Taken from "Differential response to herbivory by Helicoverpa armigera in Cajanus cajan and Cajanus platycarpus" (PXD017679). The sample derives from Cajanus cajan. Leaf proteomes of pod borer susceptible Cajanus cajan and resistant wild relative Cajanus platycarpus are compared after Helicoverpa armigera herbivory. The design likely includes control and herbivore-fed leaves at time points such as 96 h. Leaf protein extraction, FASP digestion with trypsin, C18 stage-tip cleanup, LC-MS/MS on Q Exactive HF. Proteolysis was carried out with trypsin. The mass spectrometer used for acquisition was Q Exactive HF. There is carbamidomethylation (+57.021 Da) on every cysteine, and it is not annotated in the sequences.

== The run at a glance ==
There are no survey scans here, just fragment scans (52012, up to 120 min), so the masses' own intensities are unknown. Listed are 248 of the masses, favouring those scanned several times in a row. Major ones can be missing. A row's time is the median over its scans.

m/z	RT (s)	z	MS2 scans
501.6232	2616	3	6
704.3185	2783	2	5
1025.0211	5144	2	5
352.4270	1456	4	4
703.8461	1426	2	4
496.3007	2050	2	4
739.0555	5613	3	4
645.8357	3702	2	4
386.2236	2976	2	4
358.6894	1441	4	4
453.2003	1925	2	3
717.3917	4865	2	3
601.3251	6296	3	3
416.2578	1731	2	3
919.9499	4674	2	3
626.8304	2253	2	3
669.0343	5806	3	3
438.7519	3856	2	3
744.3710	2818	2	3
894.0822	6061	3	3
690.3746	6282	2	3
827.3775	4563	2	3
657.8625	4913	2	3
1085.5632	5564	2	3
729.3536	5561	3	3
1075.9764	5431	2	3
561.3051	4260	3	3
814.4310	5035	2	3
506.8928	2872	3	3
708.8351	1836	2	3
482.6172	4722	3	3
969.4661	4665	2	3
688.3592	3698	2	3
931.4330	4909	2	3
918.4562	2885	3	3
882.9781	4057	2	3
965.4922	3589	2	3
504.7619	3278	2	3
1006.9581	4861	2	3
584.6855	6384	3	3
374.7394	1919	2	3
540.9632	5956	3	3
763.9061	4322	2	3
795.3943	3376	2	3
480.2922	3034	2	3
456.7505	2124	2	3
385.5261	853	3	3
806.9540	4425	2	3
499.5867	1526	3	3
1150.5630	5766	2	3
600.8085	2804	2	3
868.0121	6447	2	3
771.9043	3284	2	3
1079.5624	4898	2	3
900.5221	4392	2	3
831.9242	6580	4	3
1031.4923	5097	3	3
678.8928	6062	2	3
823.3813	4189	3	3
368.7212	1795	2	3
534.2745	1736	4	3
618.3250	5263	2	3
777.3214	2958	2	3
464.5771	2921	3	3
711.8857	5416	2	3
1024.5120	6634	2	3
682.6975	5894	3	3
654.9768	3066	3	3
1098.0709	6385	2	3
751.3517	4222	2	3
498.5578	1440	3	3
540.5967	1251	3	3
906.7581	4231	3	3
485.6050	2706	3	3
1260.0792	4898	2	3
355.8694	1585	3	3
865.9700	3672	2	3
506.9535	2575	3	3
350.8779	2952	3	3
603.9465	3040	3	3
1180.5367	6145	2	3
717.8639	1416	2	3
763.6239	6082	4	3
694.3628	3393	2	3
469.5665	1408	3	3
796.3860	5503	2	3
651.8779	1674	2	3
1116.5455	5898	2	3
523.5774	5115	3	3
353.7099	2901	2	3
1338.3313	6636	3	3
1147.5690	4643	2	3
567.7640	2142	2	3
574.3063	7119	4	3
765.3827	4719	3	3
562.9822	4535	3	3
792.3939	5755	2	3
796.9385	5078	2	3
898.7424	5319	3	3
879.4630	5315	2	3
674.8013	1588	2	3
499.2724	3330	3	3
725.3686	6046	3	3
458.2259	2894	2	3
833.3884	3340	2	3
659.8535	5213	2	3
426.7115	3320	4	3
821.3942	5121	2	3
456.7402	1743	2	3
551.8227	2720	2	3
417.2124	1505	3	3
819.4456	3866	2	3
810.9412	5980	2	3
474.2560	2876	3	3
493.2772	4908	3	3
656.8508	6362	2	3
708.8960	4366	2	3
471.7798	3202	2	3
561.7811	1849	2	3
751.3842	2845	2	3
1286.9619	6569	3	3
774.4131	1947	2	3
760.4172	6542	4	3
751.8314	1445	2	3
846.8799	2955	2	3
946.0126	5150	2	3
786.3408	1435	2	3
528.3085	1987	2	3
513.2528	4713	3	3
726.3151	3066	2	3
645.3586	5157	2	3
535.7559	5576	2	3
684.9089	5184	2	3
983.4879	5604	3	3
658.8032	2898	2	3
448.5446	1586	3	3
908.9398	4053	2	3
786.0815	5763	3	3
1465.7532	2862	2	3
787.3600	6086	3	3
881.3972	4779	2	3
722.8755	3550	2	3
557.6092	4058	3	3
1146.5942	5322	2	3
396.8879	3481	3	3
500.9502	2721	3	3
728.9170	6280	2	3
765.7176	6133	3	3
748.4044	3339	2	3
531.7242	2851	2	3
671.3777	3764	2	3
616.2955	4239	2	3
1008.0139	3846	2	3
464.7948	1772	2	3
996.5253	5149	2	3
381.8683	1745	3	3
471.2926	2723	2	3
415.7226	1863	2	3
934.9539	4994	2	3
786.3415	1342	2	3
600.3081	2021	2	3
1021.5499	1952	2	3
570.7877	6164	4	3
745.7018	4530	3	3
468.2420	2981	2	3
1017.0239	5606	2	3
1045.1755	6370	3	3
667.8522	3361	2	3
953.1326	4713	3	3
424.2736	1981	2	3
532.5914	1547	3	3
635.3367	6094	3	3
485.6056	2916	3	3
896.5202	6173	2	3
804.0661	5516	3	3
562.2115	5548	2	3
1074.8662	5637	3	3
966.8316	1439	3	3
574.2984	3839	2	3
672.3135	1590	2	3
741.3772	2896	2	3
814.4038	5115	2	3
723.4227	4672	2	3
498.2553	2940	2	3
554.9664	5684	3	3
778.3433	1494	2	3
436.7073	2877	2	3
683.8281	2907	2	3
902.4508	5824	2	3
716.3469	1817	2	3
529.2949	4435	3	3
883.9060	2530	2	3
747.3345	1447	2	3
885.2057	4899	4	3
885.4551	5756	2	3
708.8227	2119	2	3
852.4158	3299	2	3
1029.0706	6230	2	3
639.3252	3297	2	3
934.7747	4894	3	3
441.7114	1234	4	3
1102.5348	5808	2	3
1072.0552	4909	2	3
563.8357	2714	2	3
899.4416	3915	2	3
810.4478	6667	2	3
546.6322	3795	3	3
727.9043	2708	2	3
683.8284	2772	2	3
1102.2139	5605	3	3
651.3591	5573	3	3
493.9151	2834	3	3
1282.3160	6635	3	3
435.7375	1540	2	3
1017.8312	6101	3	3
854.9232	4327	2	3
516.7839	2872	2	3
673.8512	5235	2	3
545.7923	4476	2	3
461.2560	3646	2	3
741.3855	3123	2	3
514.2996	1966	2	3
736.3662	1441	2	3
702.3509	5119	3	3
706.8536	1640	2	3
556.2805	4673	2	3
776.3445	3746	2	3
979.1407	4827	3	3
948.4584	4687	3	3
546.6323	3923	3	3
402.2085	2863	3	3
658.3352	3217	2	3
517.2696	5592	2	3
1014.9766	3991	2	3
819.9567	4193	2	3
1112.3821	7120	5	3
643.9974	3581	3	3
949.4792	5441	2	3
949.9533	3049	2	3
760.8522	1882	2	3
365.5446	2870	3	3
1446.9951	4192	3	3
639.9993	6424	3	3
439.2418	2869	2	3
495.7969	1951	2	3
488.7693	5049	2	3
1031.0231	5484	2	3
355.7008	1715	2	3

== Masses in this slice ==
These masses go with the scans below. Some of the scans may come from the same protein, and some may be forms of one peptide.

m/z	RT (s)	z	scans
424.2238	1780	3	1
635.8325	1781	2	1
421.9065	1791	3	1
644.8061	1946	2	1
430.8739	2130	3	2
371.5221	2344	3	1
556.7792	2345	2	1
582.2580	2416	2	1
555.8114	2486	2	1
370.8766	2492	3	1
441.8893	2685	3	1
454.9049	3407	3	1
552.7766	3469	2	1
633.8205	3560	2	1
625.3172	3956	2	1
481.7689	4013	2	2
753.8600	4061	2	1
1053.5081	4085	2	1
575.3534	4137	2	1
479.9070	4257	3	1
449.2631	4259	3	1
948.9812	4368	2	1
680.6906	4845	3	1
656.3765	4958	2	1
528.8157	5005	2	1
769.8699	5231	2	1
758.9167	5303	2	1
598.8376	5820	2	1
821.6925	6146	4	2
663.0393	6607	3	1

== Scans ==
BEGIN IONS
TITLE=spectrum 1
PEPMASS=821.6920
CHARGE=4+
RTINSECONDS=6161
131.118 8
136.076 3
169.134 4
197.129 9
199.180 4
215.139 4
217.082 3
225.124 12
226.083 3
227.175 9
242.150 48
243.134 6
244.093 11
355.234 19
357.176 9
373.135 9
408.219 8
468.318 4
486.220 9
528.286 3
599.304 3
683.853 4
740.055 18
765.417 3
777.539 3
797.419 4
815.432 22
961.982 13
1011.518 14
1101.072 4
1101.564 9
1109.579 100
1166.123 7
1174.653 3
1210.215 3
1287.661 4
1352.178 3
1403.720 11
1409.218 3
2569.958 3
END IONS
Match: LQIILENEIPVVSNQVQHSLVDMRPQQR
Confidence: strong
Protein: NADP-dependent oxidoreductase domain-containing protein (KK1_040488, A0A151R6Z2)
Fragment ions:
1109.58	y(19)++
242.15	b(2)
815.43	y(6)
355.23	b(3)
740.06	y(19)+++
1011.52	y(17)++
961.98	y(16)++
225.12	b(2)-NH3
244.09	internal-EN
486.22	internal-LENE
373.14	internal-ENE
227.18	internal-II
357.18	internal-LEN
1101.56	y(19)-NH3++ iso1
197.13	internal-PV
408.22	y(6)++
1166.12	y(20)++
243.13	internal-LE
199.18	internal-II-CO
468.32	b(4)
1101.07	y(19)-NH3++
1287.66	y(22)++
797.42	y(13)++
169.13	internal-PV-CO
215.14	internal-LE-CO
683.85	y(11)++
528.29	y(4)
226.08	internal-EN-H2O
1352.18	y(23)++

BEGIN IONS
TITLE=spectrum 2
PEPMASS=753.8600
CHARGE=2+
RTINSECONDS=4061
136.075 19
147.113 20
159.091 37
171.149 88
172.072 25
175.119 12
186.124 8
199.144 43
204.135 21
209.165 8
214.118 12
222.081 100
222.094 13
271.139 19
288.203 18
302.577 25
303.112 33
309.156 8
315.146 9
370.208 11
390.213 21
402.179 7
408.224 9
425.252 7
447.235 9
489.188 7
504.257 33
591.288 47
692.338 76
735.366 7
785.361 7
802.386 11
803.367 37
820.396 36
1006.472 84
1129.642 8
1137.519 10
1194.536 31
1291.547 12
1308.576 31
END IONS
Match: VVNGMWQTSGGWGK
Confidence: very strong
Protein: NADP-dependent oxidoreductase domain-containing protein (KK1_040488, A0A151R6Z2)
Fragment ions:
171.15	a(2)
1006.47	y(9)
692.34	y(7)
591.29	y(6)
199.14	b(2)
159.09	imm(W)
803.37	y(8)-NH3
820.40	y(8)
504.26	y(5)
303.11	internal-NGM
1194.54	y(11)
1308.58	y(12)
172.07	internal-NG
390.21	y(3)
204.14	y(2)
147.11	y(1)
271.14	internal-VNG
1291.55	y(12)-NH3
214.12	internal-VN
802.39	y(8)-H2O
370.21	b(4)
1137.52	y(10)
315.15	internal-WQ
447.24	y(4)
186.12	y(2)-H2O
402.18	internal-VNGM
489.19	internal-NGMW

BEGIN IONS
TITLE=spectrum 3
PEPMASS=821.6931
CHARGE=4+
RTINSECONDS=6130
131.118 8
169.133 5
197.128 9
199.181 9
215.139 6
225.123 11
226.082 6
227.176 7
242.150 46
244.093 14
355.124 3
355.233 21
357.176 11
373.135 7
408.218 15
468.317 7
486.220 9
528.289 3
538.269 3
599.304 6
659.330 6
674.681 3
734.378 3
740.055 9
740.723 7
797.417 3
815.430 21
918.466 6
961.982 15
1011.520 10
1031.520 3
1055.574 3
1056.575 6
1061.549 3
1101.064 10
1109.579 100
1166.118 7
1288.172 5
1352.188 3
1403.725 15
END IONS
The same precursor as scan 1. Recurring here: that scan's y(6)++, y(13)++, y(16)++, y(17)++, y(19)++, y(19)+++, y(20)++ and y(23)++.
Match: LQIILENEIPVVSNQVQHSLVDMRPQQR
Confidence: strong
Protein: NADP-dependent oxidoreductase domain-containing protein (KK1_040488, A0A151R6Z2)
Fragment ions:
1109.58	y(19)++
242.15	b(2)
355.23	b(3)
815.43	y(6)
408.22	y(6)++
961.98	y(16)++
244.09	internal-EN
357.18	internal-LEN
225.12	b(2)-NH3
1101.06	y(19)-NH3++
1011.52	y(17)++
740.06	y(19)+++
486.22	internal-LENE
197.13	internal-PV
199.18	internal-II-CO
227.18	internal-II
373.14	internal-ENE
1166.12	y(20)++
468.32	b(4)
226.08	internal-EN-H2O
918.47	y(15)++
169.13	internal-PV-CO
528.29	y(4)
797.42	y(13)++
674.68	y(17)+++
1352.19	y(23)++
355.12	internal-ENE-H2O

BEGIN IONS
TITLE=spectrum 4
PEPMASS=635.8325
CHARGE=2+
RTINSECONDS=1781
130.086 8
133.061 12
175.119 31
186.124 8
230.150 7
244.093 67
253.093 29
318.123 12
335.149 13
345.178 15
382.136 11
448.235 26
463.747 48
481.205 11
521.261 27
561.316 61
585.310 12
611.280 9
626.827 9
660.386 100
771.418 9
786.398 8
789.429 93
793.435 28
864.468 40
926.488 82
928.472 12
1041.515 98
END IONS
Match: TKDHEVLICR
Confidence: very strong
Protein: polyribonucleotide nucleotidyltransferase (KK1_018476, A0A151TA23)
Fragment ions:
660.39	y(5)
1041.52	y(8)
789.43	y(6)
926.49	y(7)
561.32	y(4)
463.75	y(7)++
175.12	y(1)
253.09	internal-DH
521.26	y(8)++
448.24	y(3)
345.18	b(3)
335.15	y(2)
318.12	y(2)-NH3
585.31	y(9)++
481.21	internal-DHEV
382.14	internal-DHE
626.83	prec-H2O++
771.42	y(6)-H2O
611.28	b(5)
230.15	b(2)

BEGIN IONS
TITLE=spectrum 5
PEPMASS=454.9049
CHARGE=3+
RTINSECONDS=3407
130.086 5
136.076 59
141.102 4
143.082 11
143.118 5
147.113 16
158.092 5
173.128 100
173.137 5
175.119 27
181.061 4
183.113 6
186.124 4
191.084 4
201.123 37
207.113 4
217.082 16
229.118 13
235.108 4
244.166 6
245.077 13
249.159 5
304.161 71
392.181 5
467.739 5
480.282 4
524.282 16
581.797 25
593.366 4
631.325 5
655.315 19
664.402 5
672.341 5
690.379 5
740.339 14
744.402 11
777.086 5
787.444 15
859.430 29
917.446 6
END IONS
Match: SLDIYVPRDER
Confidence: very strong
Protein: Lipoxygenase (KK1_007007, A0A151U4T4)
Fragment ions:
173.13	a(2)
304.16	y(2)
136.08	imm(Y)
201.12	b(2)
175.12	y(1)
581.80	y(9)++
655.32	y(5)-NH3
217.08	internal-DE-CO
524.28	y(8)++
229.12	internal-LD
245.08	internal-DE
183.11	b(2)-H2O
917.45	y(7)-NH3
392.18	internal-DIY
158.09	y(1)-NH3
467.74	y(7)++
672.34	y(5)

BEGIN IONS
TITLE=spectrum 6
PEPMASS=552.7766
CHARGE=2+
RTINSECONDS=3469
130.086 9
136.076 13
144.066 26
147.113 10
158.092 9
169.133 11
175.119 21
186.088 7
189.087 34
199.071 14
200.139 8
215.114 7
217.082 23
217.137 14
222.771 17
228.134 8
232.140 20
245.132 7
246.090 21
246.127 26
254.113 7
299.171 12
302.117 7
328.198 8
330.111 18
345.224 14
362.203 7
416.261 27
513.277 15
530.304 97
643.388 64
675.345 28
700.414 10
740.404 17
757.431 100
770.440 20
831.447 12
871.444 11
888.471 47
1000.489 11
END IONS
Match: DTMNINALGR
Confidence: very strong
Protein: Lipoxygenase (KK1_007007, A0A151U4T4)
Fragment ions:
757.43	y(7)
530.30	y(5)
643.39	y(6)
888.47	y(8)
189.09	a(2)
416.26	y(4)
217.08	b(2)
246.09	internal-MN
175.12	y(1)
232.14	y(2)
330.11	b(3)-H2O
740.40	y(7)-NH3
513.28	y(5)-NH3
345.22	y(3)
199.07	b(2)-H2O
299.17	internal-INA
871.44	y(8)-NH3
158.09	y(1)-NH3
228.13	internal-NI
328.20	y(3)-NH3
200.14	internal-NI-CO
186.09	internal-NA
215.11	y(2)-NH3

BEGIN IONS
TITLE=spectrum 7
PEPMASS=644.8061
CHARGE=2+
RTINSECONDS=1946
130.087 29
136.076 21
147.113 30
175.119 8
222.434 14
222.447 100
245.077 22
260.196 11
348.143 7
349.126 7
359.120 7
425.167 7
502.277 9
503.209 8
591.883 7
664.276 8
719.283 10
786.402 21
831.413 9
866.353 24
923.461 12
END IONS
Match: NNHHSEFYLK
Confidence: very strong
Protein: Lipoxygenase (KK1_007007, A0A151U4T4)
Fragment ions:
147.11	y(1)
130.09	y(1)-NH3
866.35	b(7)
786.40	y(6)
136.08	imm(Y)
923.46	y(7)
260.20	y(2)
719.28	b(6)
503.21	b(4)
349.13	b(3)-NH3
425.17	b(7)-NH3++
348.14	b(3)-H2O

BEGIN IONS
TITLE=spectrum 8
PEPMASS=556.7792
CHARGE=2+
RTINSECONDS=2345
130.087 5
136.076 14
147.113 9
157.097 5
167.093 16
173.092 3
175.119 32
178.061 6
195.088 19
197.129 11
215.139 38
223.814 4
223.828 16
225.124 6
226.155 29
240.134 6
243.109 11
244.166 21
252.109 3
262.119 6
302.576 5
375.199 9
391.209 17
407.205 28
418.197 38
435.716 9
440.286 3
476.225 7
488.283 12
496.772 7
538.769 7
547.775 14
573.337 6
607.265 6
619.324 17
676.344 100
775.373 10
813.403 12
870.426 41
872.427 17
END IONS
Match: EIGHGMLAER
Confidence: very strong
Protein: polyribonucleotide nucleotidyltransferase (KK1_018476, A0A151TA23)
Fragment ions:
676.34	y(6)
870.43	y(8)
215.14	a(2)
175.12	y(1)
407.21	y(7)++
195.09	internal-GH
619.32	y(5)
167.09	internal-GH-CO
547.78	prec-H2O++
488.28	y(4)
813.40	y(7)
375.20	y(3)
435.72	y(8)++
476.23	b(5)-H2O
225.12	b(2)-H2O
607.27	b(6)-H2O
252.11	internal-GHG

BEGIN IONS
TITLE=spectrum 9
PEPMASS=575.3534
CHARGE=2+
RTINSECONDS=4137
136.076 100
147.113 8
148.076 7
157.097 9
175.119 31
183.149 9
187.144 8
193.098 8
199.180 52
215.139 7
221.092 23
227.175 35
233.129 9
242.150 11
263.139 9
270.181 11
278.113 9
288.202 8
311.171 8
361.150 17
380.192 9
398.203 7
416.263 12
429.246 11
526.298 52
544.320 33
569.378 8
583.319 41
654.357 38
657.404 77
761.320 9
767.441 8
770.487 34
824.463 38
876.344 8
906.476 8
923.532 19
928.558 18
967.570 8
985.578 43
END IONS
Match: LLVGLAGPPGAGK
Confidence: very strong
Protein: Uridine kinase C227.14 family (KK1_000991, A0A151SJ88)
Fragment ions:
526.30	y(6)
199.18	a(2)
985.58	b(12)-H2O
583.32	y(7)
654.36	y(8)
824.46	y(10)
227.18	b(2)
923.53	y(11)
928.56	b(11)-H2O
270.18	internal-LVG
429.25	y(5)
242.15	internal-GLA
157.10	internal-VG
380.19	internal-PPGAG
147.11	y(1)
767.44	y(9)
Probably mixed in: YGGTILQQLR/2 at m/z 574.82, with y(1) 175.12, b(2) 221.09, b(3) 278.11, y(2) 288.20, y(3) 416.26, y(4) 544.32, y(5) 657.40, y(6) 770.49

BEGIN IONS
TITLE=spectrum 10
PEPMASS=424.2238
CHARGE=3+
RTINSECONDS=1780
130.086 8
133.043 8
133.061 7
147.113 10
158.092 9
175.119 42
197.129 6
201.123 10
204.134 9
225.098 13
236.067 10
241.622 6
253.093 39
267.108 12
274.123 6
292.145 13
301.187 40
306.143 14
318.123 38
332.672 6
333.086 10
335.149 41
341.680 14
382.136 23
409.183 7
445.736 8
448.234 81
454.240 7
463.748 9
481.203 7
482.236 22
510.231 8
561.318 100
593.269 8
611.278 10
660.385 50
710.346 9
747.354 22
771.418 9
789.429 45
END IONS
Same neutral mass as scan 4, at another charge and at about the same time. The peaks in common include scan 4's b(5), y(1), y(2), y(3), y(4), y(5), y(6) and y(7)++.
Match: TKDHEVLICR
Confidence: very strong
Protein: polyribonucleotide nucleotidyltransferase (KK1_018476, A0A151TA23)
Fragment ions:
561.32	y(4)
448.23	y(3)
660.39	y(5)
789.43	y(6)
175.12	y(1)
335.15	y(2)
253.09	internal-DH
318.12	y(2)-NH3
382.14	internal-DHE
482.24	b(4)
306.14	b(5)++
225.10	internal-DH-CO
267.11	internal-HE
611.28	b(5)
710.35	b(6)
463.75	y(7)++
158.09	y(1)-NH3
771.42	y(6)-H2O
593.27	b(5)-H2O
133.04	imm(C(cam))
510.23	internal-KDHE
481.20	internal-DHEV
454.24	a(4)
241.62	b(4)++
274.12	internal-IC

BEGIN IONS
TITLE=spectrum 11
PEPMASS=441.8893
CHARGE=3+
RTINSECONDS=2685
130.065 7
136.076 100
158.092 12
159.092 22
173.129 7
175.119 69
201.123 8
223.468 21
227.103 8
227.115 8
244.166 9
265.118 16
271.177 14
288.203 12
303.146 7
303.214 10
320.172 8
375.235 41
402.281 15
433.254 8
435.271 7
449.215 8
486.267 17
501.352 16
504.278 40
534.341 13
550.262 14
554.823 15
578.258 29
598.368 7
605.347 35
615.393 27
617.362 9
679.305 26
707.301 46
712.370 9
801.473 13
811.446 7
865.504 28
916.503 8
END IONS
Match: YREEELESLR
Confidence: very strong
Protein: a variant or close relative of Lipoxygenase (KK1_007007, A0A151U4T4)
Fragment ions:
136.08	imm(Y)
175.12	y(1)
707.30	b(5)
375.24	y(3)
504.28	y(4)
578.26	b(4)
679.31	a(5)
486.27	y(4)-H2O
271.18	y(2)-NH3
550.26	a(4)
158.09	y(1)-NH3
288.20	y(2)
617.36	y(5)
320.17	b(2)
201.12	internal-SL
449.22	b(3)
173.13	internal-SL-CO
303.15	b(2)-NH3

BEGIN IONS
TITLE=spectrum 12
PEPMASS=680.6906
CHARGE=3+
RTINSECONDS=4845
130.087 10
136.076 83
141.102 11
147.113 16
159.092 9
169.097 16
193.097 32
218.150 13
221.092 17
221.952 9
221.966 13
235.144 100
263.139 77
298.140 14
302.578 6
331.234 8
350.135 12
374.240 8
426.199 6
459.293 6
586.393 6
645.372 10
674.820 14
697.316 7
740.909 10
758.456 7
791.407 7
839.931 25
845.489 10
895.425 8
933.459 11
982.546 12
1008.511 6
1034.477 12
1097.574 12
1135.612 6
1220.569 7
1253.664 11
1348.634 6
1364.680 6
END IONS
Match: VYVPAEQGVDHSLWQLAK
Confidence: very strong
Protein: Lipoxygenase (KK1_007007, A0A151U4T4)
Fragment ions:
235.14	a(2)
136.08	imm(Y)
263.14	b(2)
839.93	y(15)++
169.10	internal-PA
147.11	y(1)
298.14	internal-PAE
218.15	y(2)
982.55	y(8)
1097.57	y(9)
1253.66	y(11)
141.10	internal-PA-CO
130.09	y(1)-NH3
645.37	y(5)
845.49	y(7)
159.09	imm(W)
331.23	y(3)
791.41	y(14)++
758.46	y(6)
426.20	internal-PAEQ
459.29	y(4)

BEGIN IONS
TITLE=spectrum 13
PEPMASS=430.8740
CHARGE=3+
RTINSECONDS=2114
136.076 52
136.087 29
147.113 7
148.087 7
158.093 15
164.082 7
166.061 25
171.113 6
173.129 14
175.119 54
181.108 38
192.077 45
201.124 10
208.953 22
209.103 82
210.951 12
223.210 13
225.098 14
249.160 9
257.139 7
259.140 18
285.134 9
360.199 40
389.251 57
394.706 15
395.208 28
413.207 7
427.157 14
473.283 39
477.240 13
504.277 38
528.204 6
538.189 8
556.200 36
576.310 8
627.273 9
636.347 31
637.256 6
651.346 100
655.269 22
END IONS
Match: HSSDEVYLGQR
Confidence: very strong
Protein: Lipoxygenase (KK1_007007, A0A151U4T4)
Fragment ions:
175.12	y(1)
136.08	imm(Y)
360.20	y(3)
473.28	y(4)
556.20	b(5)
636.35	y(5)
655.27	b(6)
158.09	y(1)-NH3
225.10	b(2)
427.16	b(4)
627.27	a(6)
538.19	b(5)-H2O
637.26	b(6)-H2O
528.20	a(5)

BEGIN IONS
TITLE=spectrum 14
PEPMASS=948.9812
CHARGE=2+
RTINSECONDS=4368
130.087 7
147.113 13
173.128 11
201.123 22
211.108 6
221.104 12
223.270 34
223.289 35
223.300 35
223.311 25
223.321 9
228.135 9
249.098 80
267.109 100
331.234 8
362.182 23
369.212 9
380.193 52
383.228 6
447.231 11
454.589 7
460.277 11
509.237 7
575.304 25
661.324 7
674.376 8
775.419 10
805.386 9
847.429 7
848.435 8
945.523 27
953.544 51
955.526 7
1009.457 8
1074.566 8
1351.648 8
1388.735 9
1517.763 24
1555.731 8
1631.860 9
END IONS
Match: EHIESNLEGLTVDEALK
Confidence: very strong
Protein: Lipoxygenase (KK1_007007, A0A151U4T4)
Fragment ions:
267.11	b(2)
249.10	b(2)-H2O
380.19	b(3)
945.52	y(9)
575.30	y(5)
1517.76	y(14)
362.18	b(3)-H2O
201.12	internal-TV
147.11	y(1)
460.28	y(4)
173.13	internal-TV-CO
775.42	y(7)
805.39	b(7)-H2O
1388.74	y(13)
228.14	internal-NL
331.23	y(3)
674.38	y(6)
1009.46	b(9)
1074.57	y(10)
509.24	b(4)
130.09	y(1)-NH3

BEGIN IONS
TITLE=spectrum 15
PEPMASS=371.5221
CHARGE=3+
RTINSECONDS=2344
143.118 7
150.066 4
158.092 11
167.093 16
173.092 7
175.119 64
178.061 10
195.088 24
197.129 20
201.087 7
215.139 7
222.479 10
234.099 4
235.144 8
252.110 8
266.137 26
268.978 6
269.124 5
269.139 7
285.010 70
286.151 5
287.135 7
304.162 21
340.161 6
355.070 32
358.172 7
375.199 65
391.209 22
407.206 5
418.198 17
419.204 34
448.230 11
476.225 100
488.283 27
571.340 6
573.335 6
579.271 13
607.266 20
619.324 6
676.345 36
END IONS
The same neutral mass as scan 8, at another charge and at about the same time. Recurring here: scan 8's y(1), y(3), y(4), y(5), y(6) and y(7)++.
Match: EIGHGMLAER
Confidence: very strong
Protein: polyribonucleotide nucleotidyltransferase (KK1_018476, A0A151TA23)
Fragment ions:
476.23	b(5)-H2O
375.20	y(3)
175.12	y(1)
676.35	y(6)
419.20	b(4)-H2O
488.28	y(4)
195.09	internal-GH
304.16	y(2)
607.27	b(6)-H2O
167.09	internal-GH-CO
158.09	y(1)-NH3
252.11	internal-GHG
201.09	internal-AE
173.09	internal-AE-CO
358.17	y(3)-NH3
287.14	y(2)-NH3
215.14	a(2)
619.32	y(5)
407.21	y(7)++
286.15	y(2)-H2O

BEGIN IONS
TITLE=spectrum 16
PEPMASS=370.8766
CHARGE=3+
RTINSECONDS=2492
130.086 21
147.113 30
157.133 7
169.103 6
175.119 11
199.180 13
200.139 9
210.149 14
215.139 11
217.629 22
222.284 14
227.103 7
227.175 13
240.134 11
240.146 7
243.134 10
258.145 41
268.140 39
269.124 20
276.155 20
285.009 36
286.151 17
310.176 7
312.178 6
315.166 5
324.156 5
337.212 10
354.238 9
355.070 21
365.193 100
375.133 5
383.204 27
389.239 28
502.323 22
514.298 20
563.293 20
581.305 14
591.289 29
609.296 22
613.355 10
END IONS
Match: ERPPELLEK
Confidence: very strong
Protein: NADP-dependent oxidoreductase domain-containing protein (KK1_040488, A0A151R6Z2)
Fragment ions:
365.19	b(3)-H2O
258.15	y(2)-H2O
268.14	b(2)-H2O
147.11	y(1)
591.29	b(5)-H2O
389.24	y(3)
383.20	b(3)
502.32	y(4)
609.30	b(5)
130.09	y(1)-NH3
276.16	y(2)
269.12	b(2)-NH3
286.15	b(2)
581.31	a(5)
199.18	internal-LL-CO
227.18	internal-LL
215.14	internal-EL-CO
243.13	internal-EL
613.36	y(5)-H2O
227.10	internal-PE
324.16	internal-PPE

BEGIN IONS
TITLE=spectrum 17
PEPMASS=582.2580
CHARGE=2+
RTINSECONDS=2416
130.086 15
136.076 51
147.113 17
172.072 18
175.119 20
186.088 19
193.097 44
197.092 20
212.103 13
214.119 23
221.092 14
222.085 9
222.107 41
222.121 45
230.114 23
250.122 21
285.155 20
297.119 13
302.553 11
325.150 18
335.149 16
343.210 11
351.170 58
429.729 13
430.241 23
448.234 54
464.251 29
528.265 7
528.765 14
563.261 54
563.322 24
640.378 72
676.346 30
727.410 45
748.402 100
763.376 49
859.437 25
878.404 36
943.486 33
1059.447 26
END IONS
Match: NGNDSLDICR
Confidence: very strong
Protein: NADP-dependent oxidoreductase domain-containing protein (KK1_040488, A0A151R6Z2)
Fragment ions:
563.26	y(4)
448.23	y(3)
763.38	y(6)
878.40	y(7)
676.35	y(5)
175.12	y(1)
172.07	b(2)
335.15	y(2)
Probably mixed in: GYSESPISPAR/2 at m/z 582.29, with b(2) 221.09, y(3) 343.21, y(4) 430.24, y(6) 640.38, y(7) 727.41, y(9) 943.49

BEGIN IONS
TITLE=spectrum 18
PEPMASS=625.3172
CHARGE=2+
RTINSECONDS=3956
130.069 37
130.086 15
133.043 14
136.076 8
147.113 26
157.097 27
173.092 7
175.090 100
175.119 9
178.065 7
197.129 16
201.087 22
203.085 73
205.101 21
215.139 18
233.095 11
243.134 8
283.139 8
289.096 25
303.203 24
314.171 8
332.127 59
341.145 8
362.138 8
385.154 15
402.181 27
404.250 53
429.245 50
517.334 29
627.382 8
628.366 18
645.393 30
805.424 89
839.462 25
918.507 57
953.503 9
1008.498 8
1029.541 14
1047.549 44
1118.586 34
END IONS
Match: MAELCQLTGVK
Confidence: very strong
Protein: NADP-dependent oxidoreductase domain-containing protein (KK1_040488, A0A151R6Z2)
Fragment ions:
175.09	a(2)
805.42	y(7)
203.09	b(2)
332.13	b(3)
918.51	y(8)
404.25	y(4)
1047.55	y(9)
1118.59	y(10)
645.39	y(6)
517.33	y(5)
402.18	internal-LCQ
157.10	internal-GV
147.11	y(1)
289.10	internal-CQ
303.20	y(3)
201.09	internal-AE
628.37	y(6)-NH3
215.14	internal-LT
197.13	internal-LT-H2O
130.09	y(1)-NH3
1029.54	y(9)-H2O
133.04	imm(C(cam))
243.13	internal-EL
627.38	y(6)-H2O
314.17	internal-AEL
173.09	internal-AE-CO

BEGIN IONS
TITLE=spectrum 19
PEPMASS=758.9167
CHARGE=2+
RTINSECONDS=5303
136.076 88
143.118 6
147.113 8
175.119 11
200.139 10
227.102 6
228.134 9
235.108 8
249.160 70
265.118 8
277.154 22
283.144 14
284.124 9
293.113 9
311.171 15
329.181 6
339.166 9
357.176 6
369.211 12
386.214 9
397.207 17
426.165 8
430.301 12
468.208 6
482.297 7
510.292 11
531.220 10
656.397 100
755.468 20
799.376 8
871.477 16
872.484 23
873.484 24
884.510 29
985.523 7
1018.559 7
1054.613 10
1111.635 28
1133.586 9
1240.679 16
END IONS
Match: LYEGGIEVPEGLLK
Confidence: very strong
Protein: Lipoxygenase (KK1_007007, A0A151U4T4)
Fragment ions:
656.40	y(6)
136.08	imm(Y)
249.16	a(2)
884.51	y(8)
1111.64	y(11)
277.15	b(2)
755.47	y(7)
397.21	internal-PEGL
1240.68	y(12)
430.30	y(4)
510.29	internal-PEGLL
1054.61	y(10)
228.13	internal-GGI
284.12	internal-PEG
293.11	internal-YE
265.12	internal-YE-CO
147.11	y(1)
357.18	internal-EGGI
227.10	internal-PE

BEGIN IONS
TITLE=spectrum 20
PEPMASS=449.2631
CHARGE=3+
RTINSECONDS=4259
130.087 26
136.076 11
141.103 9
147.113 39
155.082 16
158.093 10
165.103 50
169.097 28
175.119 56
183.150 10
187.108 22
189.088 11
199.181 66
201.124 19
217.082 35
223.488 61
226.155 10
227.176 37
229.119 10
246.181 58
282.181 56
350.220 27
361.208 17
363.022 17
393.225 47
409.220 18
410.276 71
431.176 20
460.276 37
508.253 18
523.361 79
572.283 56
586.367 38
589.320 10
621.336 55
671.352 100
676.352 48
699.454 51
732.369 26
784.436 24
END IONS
Match: KPALLFSEVDVK
Confidence: very strong
Protein: polyribonucleotide nucleotidyltransferase (KK1_018476, A0A151TA23)
Fragment ions:
523.36	b(5)
410.28	b(4)
246.18	y(2)
282.18	internal-PAL
676.35	y(6)
147.11	y(1)
460.28	y(4)
130.09	y(1)-NH3
431.18	internal-SEVD
361.21	y(3)
226.16	b(2)
589.32	y(5)

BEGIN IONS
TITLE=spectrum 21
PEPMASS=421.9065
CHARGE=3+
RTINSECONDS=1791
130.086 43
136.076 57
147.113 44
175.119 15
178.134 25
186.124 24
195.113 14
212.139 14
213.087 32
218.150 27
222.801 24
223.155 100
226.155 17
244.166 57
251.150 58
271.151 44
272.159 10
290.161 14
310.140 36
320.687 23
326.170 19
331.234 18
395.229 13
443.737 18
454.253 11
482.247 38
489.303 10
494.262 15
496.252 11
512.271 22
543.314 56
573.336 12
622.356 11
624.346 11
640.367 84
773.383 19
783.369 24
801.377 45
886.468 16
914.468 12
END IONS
Match: HISTGKPPDIAK
Confidence: very strong
Protein: Uridine kinase C227.14 family (KK1_000991, A0A151SJ88)
Fragment ions:
223.16	a(2)
640.37	y(6)
251.15	b(2)
543.31	y(5)
147.11	y(1)
130.09	y(1)-NH3
310.14	internal-PPD
213.09	internal-PD
218.15	y(2)
186.12	internal-GK
320.69	y(6)++
326.17	internal-PDI
331.23	y(3)
226.16	internal-KP
494.26	internal-PPDIA
195.11	internal-PP
496.25	b(5)
622.36	y(6)-H2O
624.35	b(6)
272.16	y(5)++

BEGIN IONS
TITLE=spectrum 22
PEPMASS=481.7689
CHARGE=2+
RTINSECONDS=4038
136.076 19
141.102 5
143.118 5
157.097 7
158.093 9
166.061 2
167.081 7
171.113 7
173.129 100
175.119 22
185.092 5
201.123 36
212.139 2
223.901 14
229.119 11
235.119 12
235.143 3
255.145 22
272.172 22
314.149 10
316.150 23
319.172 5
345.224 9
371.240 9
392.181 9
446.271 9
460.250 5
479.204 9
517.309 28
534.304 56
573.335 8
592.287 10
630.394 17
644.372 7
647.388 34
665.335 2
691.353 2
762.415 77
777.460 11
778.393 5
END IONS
Against scan 5, this peptide measures about 400.17 Da lighter. Shared peaks include scan 5's b(2) and y(1). Shifted by that mass: scan 5's y(5) to 272.17 (y(2) here).
Match: SLDIYVPR
Confidence: very strong
Protein: Lipoxygenase (KK1_007007, A0A151U4T4)
Fragment ions:
173.13	a(2)
762.42	y(6)
534.30	y(4)
201.12	b(2)
647.39	y(5)
316.15	b(3)
272.17	y(2)
255.15	y(2)-NH3
175.12	y(1)
136.08	imm(Y)
229.12	internal-LD
371.24	y(3)
392.18	internal-DIY
158.09	y(1)-NH3
Probably mixed in: GDFAIDIGR/2 at m/z 482.25, with y(3) 345.22, y(4) 460.25, y(5) 573.34, y(6) 644.37

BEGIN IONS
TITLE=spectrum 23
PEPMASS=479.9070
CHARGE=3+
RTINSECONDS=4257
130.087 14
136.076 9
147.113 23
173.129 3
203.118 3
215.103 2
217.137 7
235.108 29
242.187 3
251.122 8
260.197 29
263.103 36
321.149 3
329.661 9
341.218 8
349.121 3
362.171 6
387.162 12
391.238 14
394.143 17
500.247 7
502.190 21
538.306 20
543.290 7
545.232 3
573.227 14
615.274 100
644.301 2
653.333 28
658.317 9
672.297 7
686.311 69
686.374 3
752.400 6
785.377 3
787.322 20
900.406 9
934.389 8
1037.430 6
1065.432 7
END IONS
Match: IDRDDAVDFMLK
Confidence: very strong
Protein: NADP-dependent oxidoreductase domain-containing protein (KK1_040488, A0A151R6Z2)
Fragment ions:
615.27	b(5)
686.31	b(6)
263.10	internal-DF
260.20	y(2)
235.11	internal-DF-CO
653.33	y(5)
147.11	y(1)
502.19	internal-DRDD
538.31	y(4)
394.14	internal-DFM
130.09	y(1)-NH3
391.24	y(3)
387.16	internal-DRD
658.32	a(6)
900.41	b(8)
500.25	b(4)
752.40	y(6)
362.17	internal-VDF
785.38	b(7)
242.19	y(2)-H2O
215.10	internal-VD

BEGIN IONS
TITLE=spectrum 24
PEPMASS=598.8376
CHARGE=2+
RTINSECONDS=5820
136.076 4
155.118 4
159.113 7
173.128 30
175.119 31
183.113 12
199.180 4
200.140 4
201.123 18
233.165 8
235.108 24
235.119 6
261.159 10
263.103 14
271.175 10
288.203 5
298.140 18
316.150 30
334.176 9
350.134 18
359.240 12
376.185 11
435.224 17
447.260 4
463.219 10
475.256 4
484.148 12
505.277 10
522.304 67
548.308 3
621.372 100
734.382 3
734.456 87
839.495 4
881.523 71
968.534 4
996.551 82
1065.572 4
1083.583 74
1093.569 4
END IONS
Match: LSDFLVYALR
Confidence: very strong
Protein: Lipoxygenase (KK1_007007, A0A151U4T4)
Fragment ions:
621.37	y(5)
734.46	y(6)
996.55	y(8)
1083.58	y(9)
881.52	y(7)
522.30	y(4)
175.12	y(1)
173.13	a(2)
316.15	b(3)
235.11	internal-YA
298.14	b(3)-H2O
201.12	b(2)
350.13	internal-SDF
435.22	a(4)
263.10	internal-DF
183.11	b(2)-H2O
359.24	y(3)
376.19	internal-DFL
463.22	b(4)
505.28	y(4)-NH3
261.16	internal-FL
271.18	y(2)-NH3
334.18	internal-VYA
233.17	internal-FL-CO
288.20	y(2)
447.26	internal-LVYA
136.08	imm(Y)
475.26	internal-DFLV
1065.57	y(9)-H2O

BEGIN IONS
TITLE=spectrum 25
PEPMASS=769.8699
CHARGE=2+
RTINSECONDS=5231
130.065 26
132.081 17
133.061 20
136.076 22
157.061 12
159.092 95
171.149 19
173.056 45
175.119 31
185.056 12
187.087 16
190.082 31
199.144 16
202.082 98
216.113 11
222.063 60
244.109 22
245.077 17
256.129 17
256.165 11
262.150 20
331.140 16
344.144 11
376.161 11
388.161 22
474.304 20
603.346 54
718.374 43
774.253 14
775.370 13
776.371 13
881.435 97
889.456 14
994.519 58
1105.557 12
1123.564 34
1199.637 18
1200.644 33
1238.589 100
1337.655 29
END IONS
Match: SNVDELYDELVSR
Confidence: very strong
Protein: Uridine kinase C227.14 family (KK1_000991, A0A151SJ88)
Fragment ions:
1238.59	y(10)
202.08	b(2)
881.44	y(7)
994.52	y(8)
603.35	y(5)
718.37	y(6)
1123.56	y(9)
175.12	y(1)
1337.66	y(11)
136.08	imm(Y)
474.30	y(4)
262.15	y(2)
245.08	internal-DE
1105.56	y(9)-H2O
185.06	b(2)-NH3
344.14	internal-VDE

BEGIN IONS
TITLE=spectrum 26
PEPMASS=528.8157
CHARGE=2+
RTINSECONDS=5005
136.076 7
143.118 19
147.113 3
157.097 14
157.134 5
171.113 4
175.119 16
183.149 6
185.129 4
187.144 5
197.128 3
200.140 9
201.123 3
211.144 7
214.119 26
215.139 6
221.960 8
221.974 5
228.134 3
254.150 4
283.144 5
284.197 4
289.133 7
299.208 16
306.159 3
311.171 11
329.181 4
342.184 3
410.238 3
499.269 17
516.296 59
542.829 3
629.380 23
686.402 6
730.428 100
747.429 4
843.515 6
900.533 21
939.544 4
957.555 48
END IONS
Match: VGGITLPIMR
Confidence: very strong
Protein: polyribonucleotide nucleotidyltransferase (KK1_018476, A0A151TA23)
Fragment ions:
730.43	y(6)
516.30	y(4)
957.56	y(9)
214.12	b(3)
629.38	y(5)
900.53	y(8)
143.12	internal-GI-CO
499.27	y(4)-NH3
175.12	y(1)
157.10	b(2)
289.13	y(2)-NH3
211.14	internal-LP
183.15	internal-LP-CO
843.52	y(7)
215.14	internal-IT
187.14	internal-IT-CO
329.18	internal-GGIT
939.54	y(9)-H2O
171.11	internal-GI
342.18	internal-PIM
306.16	y(2)
228.13	internal-GGI
197.13	internal-IT-H2O
410.24	b(5)-H2O

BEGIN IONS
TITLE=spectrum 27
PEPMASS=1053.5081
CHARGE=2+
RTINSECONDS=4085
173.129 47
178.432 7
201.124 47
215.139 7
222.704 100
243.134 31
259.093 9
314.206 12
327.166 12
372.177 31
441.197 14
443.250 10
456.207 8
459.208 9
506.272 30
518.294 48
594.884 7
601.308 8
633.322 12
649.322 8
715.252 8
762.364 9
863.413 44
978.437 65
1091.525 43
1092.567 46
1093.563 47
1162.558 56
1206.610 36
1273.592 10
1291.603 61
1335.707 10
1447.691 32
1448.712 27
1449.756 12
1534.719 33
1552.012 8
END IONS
Match: SIIEESGVEAIDTEDNGTVK
Confidence: very strong
Protein: polyribonucleotide nucleotidyltransferase (KK1_018476, A0A151TA23)
Fragment ions:
978.44	y(9)
1291.60	y(12)
1162.56	y(11)
518.29	y(5)
201.12	b(2)
173.13	a(2)
863.41	y(8)
1091.53	y(10)
1534.72	y(15)
1447.69	y(14)
243.13	internal-IE
372.18	internal-IEE
314.21	b(3)
633.32	y(6)
1273.59	y(12)-H2O
443.25	b(4)
259.09	internal-EE
459.21	internal-IEES
762.36	y(7)
215.14	internal-IE-CO

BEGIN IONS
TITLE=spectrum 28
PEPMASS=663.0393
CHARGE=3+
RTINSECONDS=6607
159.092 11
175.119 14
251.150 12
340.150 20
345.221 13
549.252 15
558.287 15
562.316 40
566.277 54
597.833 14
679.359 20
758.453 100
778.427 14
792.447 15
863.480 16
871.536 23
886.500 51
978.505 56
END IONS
Match: RLFILDLHDALIPYMR selected as M+1
Confidence: very strong
Protein: Lipoxygenase (KK1_007007, A0A151U4T4)
Fragment ions:
758.45	b(6)
978.51	y(8)
566.28	y(4)
562.32	b(9)++
871.54	b(7)
679.36	y(5)
863.48	y(7)
558.29	y(9)++
792.45	y(6)
549.25	y(4)-NH3
175.12	y(1)
597.83	b(10)++
251.15	internal-LH

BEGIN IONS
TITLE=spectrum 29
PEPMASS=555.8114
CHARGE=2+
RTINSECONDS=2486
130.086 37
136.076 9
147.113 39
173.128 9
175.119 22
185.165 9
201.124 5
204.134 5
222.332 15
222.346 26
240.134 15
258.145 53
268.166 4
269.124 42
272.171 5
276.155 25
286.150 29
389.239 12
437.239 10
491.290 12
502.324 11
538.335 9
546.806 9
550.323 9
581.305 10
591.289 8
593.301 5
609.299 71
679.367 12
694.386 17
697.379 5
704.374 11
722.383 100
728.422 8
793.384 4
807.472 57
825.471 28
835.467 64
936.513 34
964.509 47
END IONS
The same neutral mass as scan 16, at another charge and at about the same time. Shared peaks include scan 16's b(2), b(5), y(1), y(2), y(3) and y(4).
Match: ERPPELLEK
Confidence: very strong
Protein: NADP-dependent oxidoreductase domain-containing protein (KK1_040488, A0A151R6Z2)
Fragment ions:
722.38	b(6)
609.30	b(5)
835.47	b(7)
807.47	a(7)
258.15	y(2)-H2O
964.51	b(8)
269.12	b(2)-NH3
147.11	y(1)
130.09	y(1)-NH3
936.51	a(8)
286.15	b(2)
825.47	y(7)
276.16	y(2)
694.39	a(6)
491.29	y(8)++
389.24	y(3)
679.37	internal-PPELLE
502.32	y(4)
704.37	b(6)-H2O
437.24	internal-PPEL
581.31	a(5)
546.81	prec-H2O++
550.32	internal-PPELL
728.42	y(6)
591.29	b(5)-H2O

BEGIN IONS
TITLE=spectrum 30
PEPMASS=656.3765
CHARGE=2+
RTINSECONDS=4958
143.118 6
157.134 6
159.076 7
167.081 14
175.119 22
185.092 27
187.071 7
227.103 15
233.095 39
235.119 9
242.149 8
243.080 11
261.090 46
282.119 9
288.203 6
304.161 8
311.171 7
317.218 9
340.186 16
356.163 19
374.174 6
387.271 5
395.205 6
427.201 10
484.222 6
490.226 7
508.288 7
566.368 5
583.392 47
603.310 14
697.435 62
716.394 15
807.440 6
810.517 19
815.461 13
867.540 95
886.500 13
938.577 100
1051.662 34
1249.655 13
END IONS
Match: EMLAGINPVVIR
Confidence: very strong
Protein: Lipoxygenase (KK1_007007, A0A151U4T4)
Fragment ions:
938.58	y(9)
867.54	y(8)
697.44	y(6)
583.39	y(5)
261.09	b(2)
233.10	a(2)
1051.66	y(10)
175.12	y(1)
356.16	b(3)-H2O
810.52	y(7)
243.08	b(2)-H2O
427.20	b(4)-H2O
242.15	internal-LAG
311.17	internal-NPV
288.20	y(2)
374.17	b(3)
484.22	b(5)-H2O
387.27	y(3)
566.37	y(5)-NH3

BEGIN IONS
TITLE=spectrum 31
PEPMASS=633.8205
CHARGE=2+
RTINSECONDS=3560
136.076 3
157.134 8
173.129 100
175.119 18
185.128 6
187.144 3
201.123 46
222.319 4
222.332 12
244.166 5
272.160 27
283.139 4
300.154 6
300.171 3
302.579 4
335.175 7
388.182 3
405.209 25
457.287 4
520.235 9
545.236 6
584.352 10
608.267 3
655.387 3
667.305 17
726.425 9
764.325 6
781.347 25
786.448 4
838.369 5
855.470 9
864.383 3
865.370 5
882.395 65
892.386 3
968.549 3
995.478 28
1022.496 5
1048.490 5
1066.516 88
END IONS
Match: TVALTNFDTER
Confidence: very strong
Protein: NADP-dependent oxidoreductase domain-containing protein (KK1_040488, A0A151R6Z2)
Fragment ions:
173.13	a(2)
1066.52	y(9)
882.40	y(7)
201.12	b(2)
995.48	y(8)
272.16	b(3)
781.35	y(6)
405.21	y(3)
175.12	y(1)
667.31	y(5)
520.24	y(4)
764.33	y(6)-NH3
244.17	a(3)
865.37	y(7)-NH3
388.18	y(3)-NH3
864.38	y(7)-H2O
Probably mixed in: LADLEAAPAAVAR/2 at m/z 634.35, with b(2) 185.13, b(3) 300.15, y(6) 584.35, y(7) 655.39, y(8) 726.43, y(9) 855.47, y(10) 968.55

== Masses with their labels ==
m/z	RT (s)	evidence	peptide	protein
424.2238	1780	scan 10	TKDHEVLICR	polyribonucleotide nucleotidyltransferase (A0A151TA23)
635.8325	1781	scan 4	TKDHEVLICR	polyribonucleotide nucleotidyltransferase (A0A151TA23)
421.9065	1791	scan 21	HISTGKPPDIAK	Uridine kinase C227.14 family (A0A151SJ88)
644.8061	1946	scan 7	NNHHSEFYLK	Lipoxygenase (A0A151U4T4)
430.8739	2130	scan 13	HSSDEVYLGQR	Lipoxygenase (A0A151U4T4)
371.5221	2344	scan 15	EIGHGMLAER	polyribonucleotide nucleotidyltransferase (A0A151TA23)
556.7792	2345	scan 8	EIGHGMLAER	polyribonucleotide nucleotidyltransferase (A0A151TA23)
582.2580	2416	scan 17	NGNDSLDICR	NADP-dependent oxidoreductase domain-containing protein (A0A151R6Z2)
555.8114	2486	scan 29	ERPPELLEK	NADP-dependent oxidoreductase domain-containing protein (A0A151R6Z2)
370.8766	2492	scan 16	ERPPELLEK	NADP-dependent oxidoreductase domain-containing protein (A0A151R6Z2)
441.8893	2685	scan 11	YREEELESLR	a variant or close relative of Lipoxygenase (A0A151U4T4)
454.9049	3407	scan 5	SLDIYVPRDER	Lipoxygenase (A0A151U4T4)
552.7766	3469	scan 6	DTMNINALGR	Lipoxygenase (A0A151U4T4)
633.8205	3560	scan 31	TVALTNFDTER	NADP-dependent oxidoreductase domain-containing protein (A0A151R6Z2)
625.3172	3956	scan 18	MAELCQLTGVK	NADP-dependent oxidoreductase domain-containing protein (A0A151R6Z2)
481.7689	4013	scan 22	SLDIYVPR	Lipoxygenase (A0A151U4T4)
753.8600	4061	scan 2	VVNGMWQTSGGWGK	NADP-dependent oxidoreductase domain-containing protein (A0A151R6Z2)
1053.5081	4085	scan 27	SIIEESGVEAIDTEDNGTVK	polyribonucleotide nucleotidyltransferase (A0A151TA23)
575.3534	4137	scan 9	LLVGLAGPPGAGK	Uridine kinase C227.14 family (A0A151SJ88)
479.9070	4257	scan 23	IDRDDAVDFMLK	NADP-dependent oxidoreductase domain-containing protein (A0A151R6Z2)
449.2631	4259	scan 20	KPALLFSEVDVK	polyribonucleotide nucleotidyltransferase (A0A151TA23)
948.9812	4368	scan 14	EHIESNLEGLTVDEALK	Lipoxygenase (A0A151U4T4)
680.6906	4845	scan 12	VYVPAEQGVDHSLWQLAK	Lipoxygenase (A0A151U4T4)
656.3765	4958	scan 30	EMLAGINPVVIR	Lipoxygenase (A0A151U4T4)
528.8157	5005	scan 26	VGGITLPIMR	polyribonucleotide nucleotidyltransferase (A0A151TA23)
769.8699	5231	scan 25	SNVDELYDELVSR	Uridine kinase C227.14 family (A0A151SJ88)
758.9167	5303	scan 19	LYEGGIEVPEGLLK	Lipoxygenase (A0A151U4T4)
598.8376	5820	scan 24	LSDFLVYALR	Lipoxygenase (A0A151U4T4)
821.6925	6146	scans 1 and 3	LQIILENEIPVVSNQVQHSLVDMRPQQR	NADP-dependent oxidoreductase domain-containing protein (A0A151R6Z2)
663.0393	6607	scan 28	RLFILDLHDALIPYMR selected as M+1	Lipoxygenase (A0A151U4T4)

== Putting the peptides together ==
- Scans 1, 2, 3, 16, 17, 18, 23, 29 and 31: 7 peptides of NADP-dependent oxidoreductase domain-containing protein (KK1_040488, A0A151R6Z2). These scans cover residues 51-86, 118-126 and 194-243 of its 384 residues.
- Scans 4, 8, 10, 15, 20, 26 and 27: 5 peptides of polyribonucleotide nucleotidyltransferase (KK1_018476, A0A151TA23). These scans cover residues 49-58, 297-308, 415-424, 532-541 and 599-618 of its 819 residues.
- Scans 5, 6, 7, 11, 12, 13, 14, 19, 22, 24, 28 and 30: 12 peptides of Lipoxygenase (KK1_007007, A0A151U4T4) or of its close relatives.
- Scans 9, 21 and 25: 3 peptides of Uridine kinase C227.14 family (KK1_000991, A0A151SJ88). These scans cover residues 198-210, 225-237 and 398-409 of its 439 residues.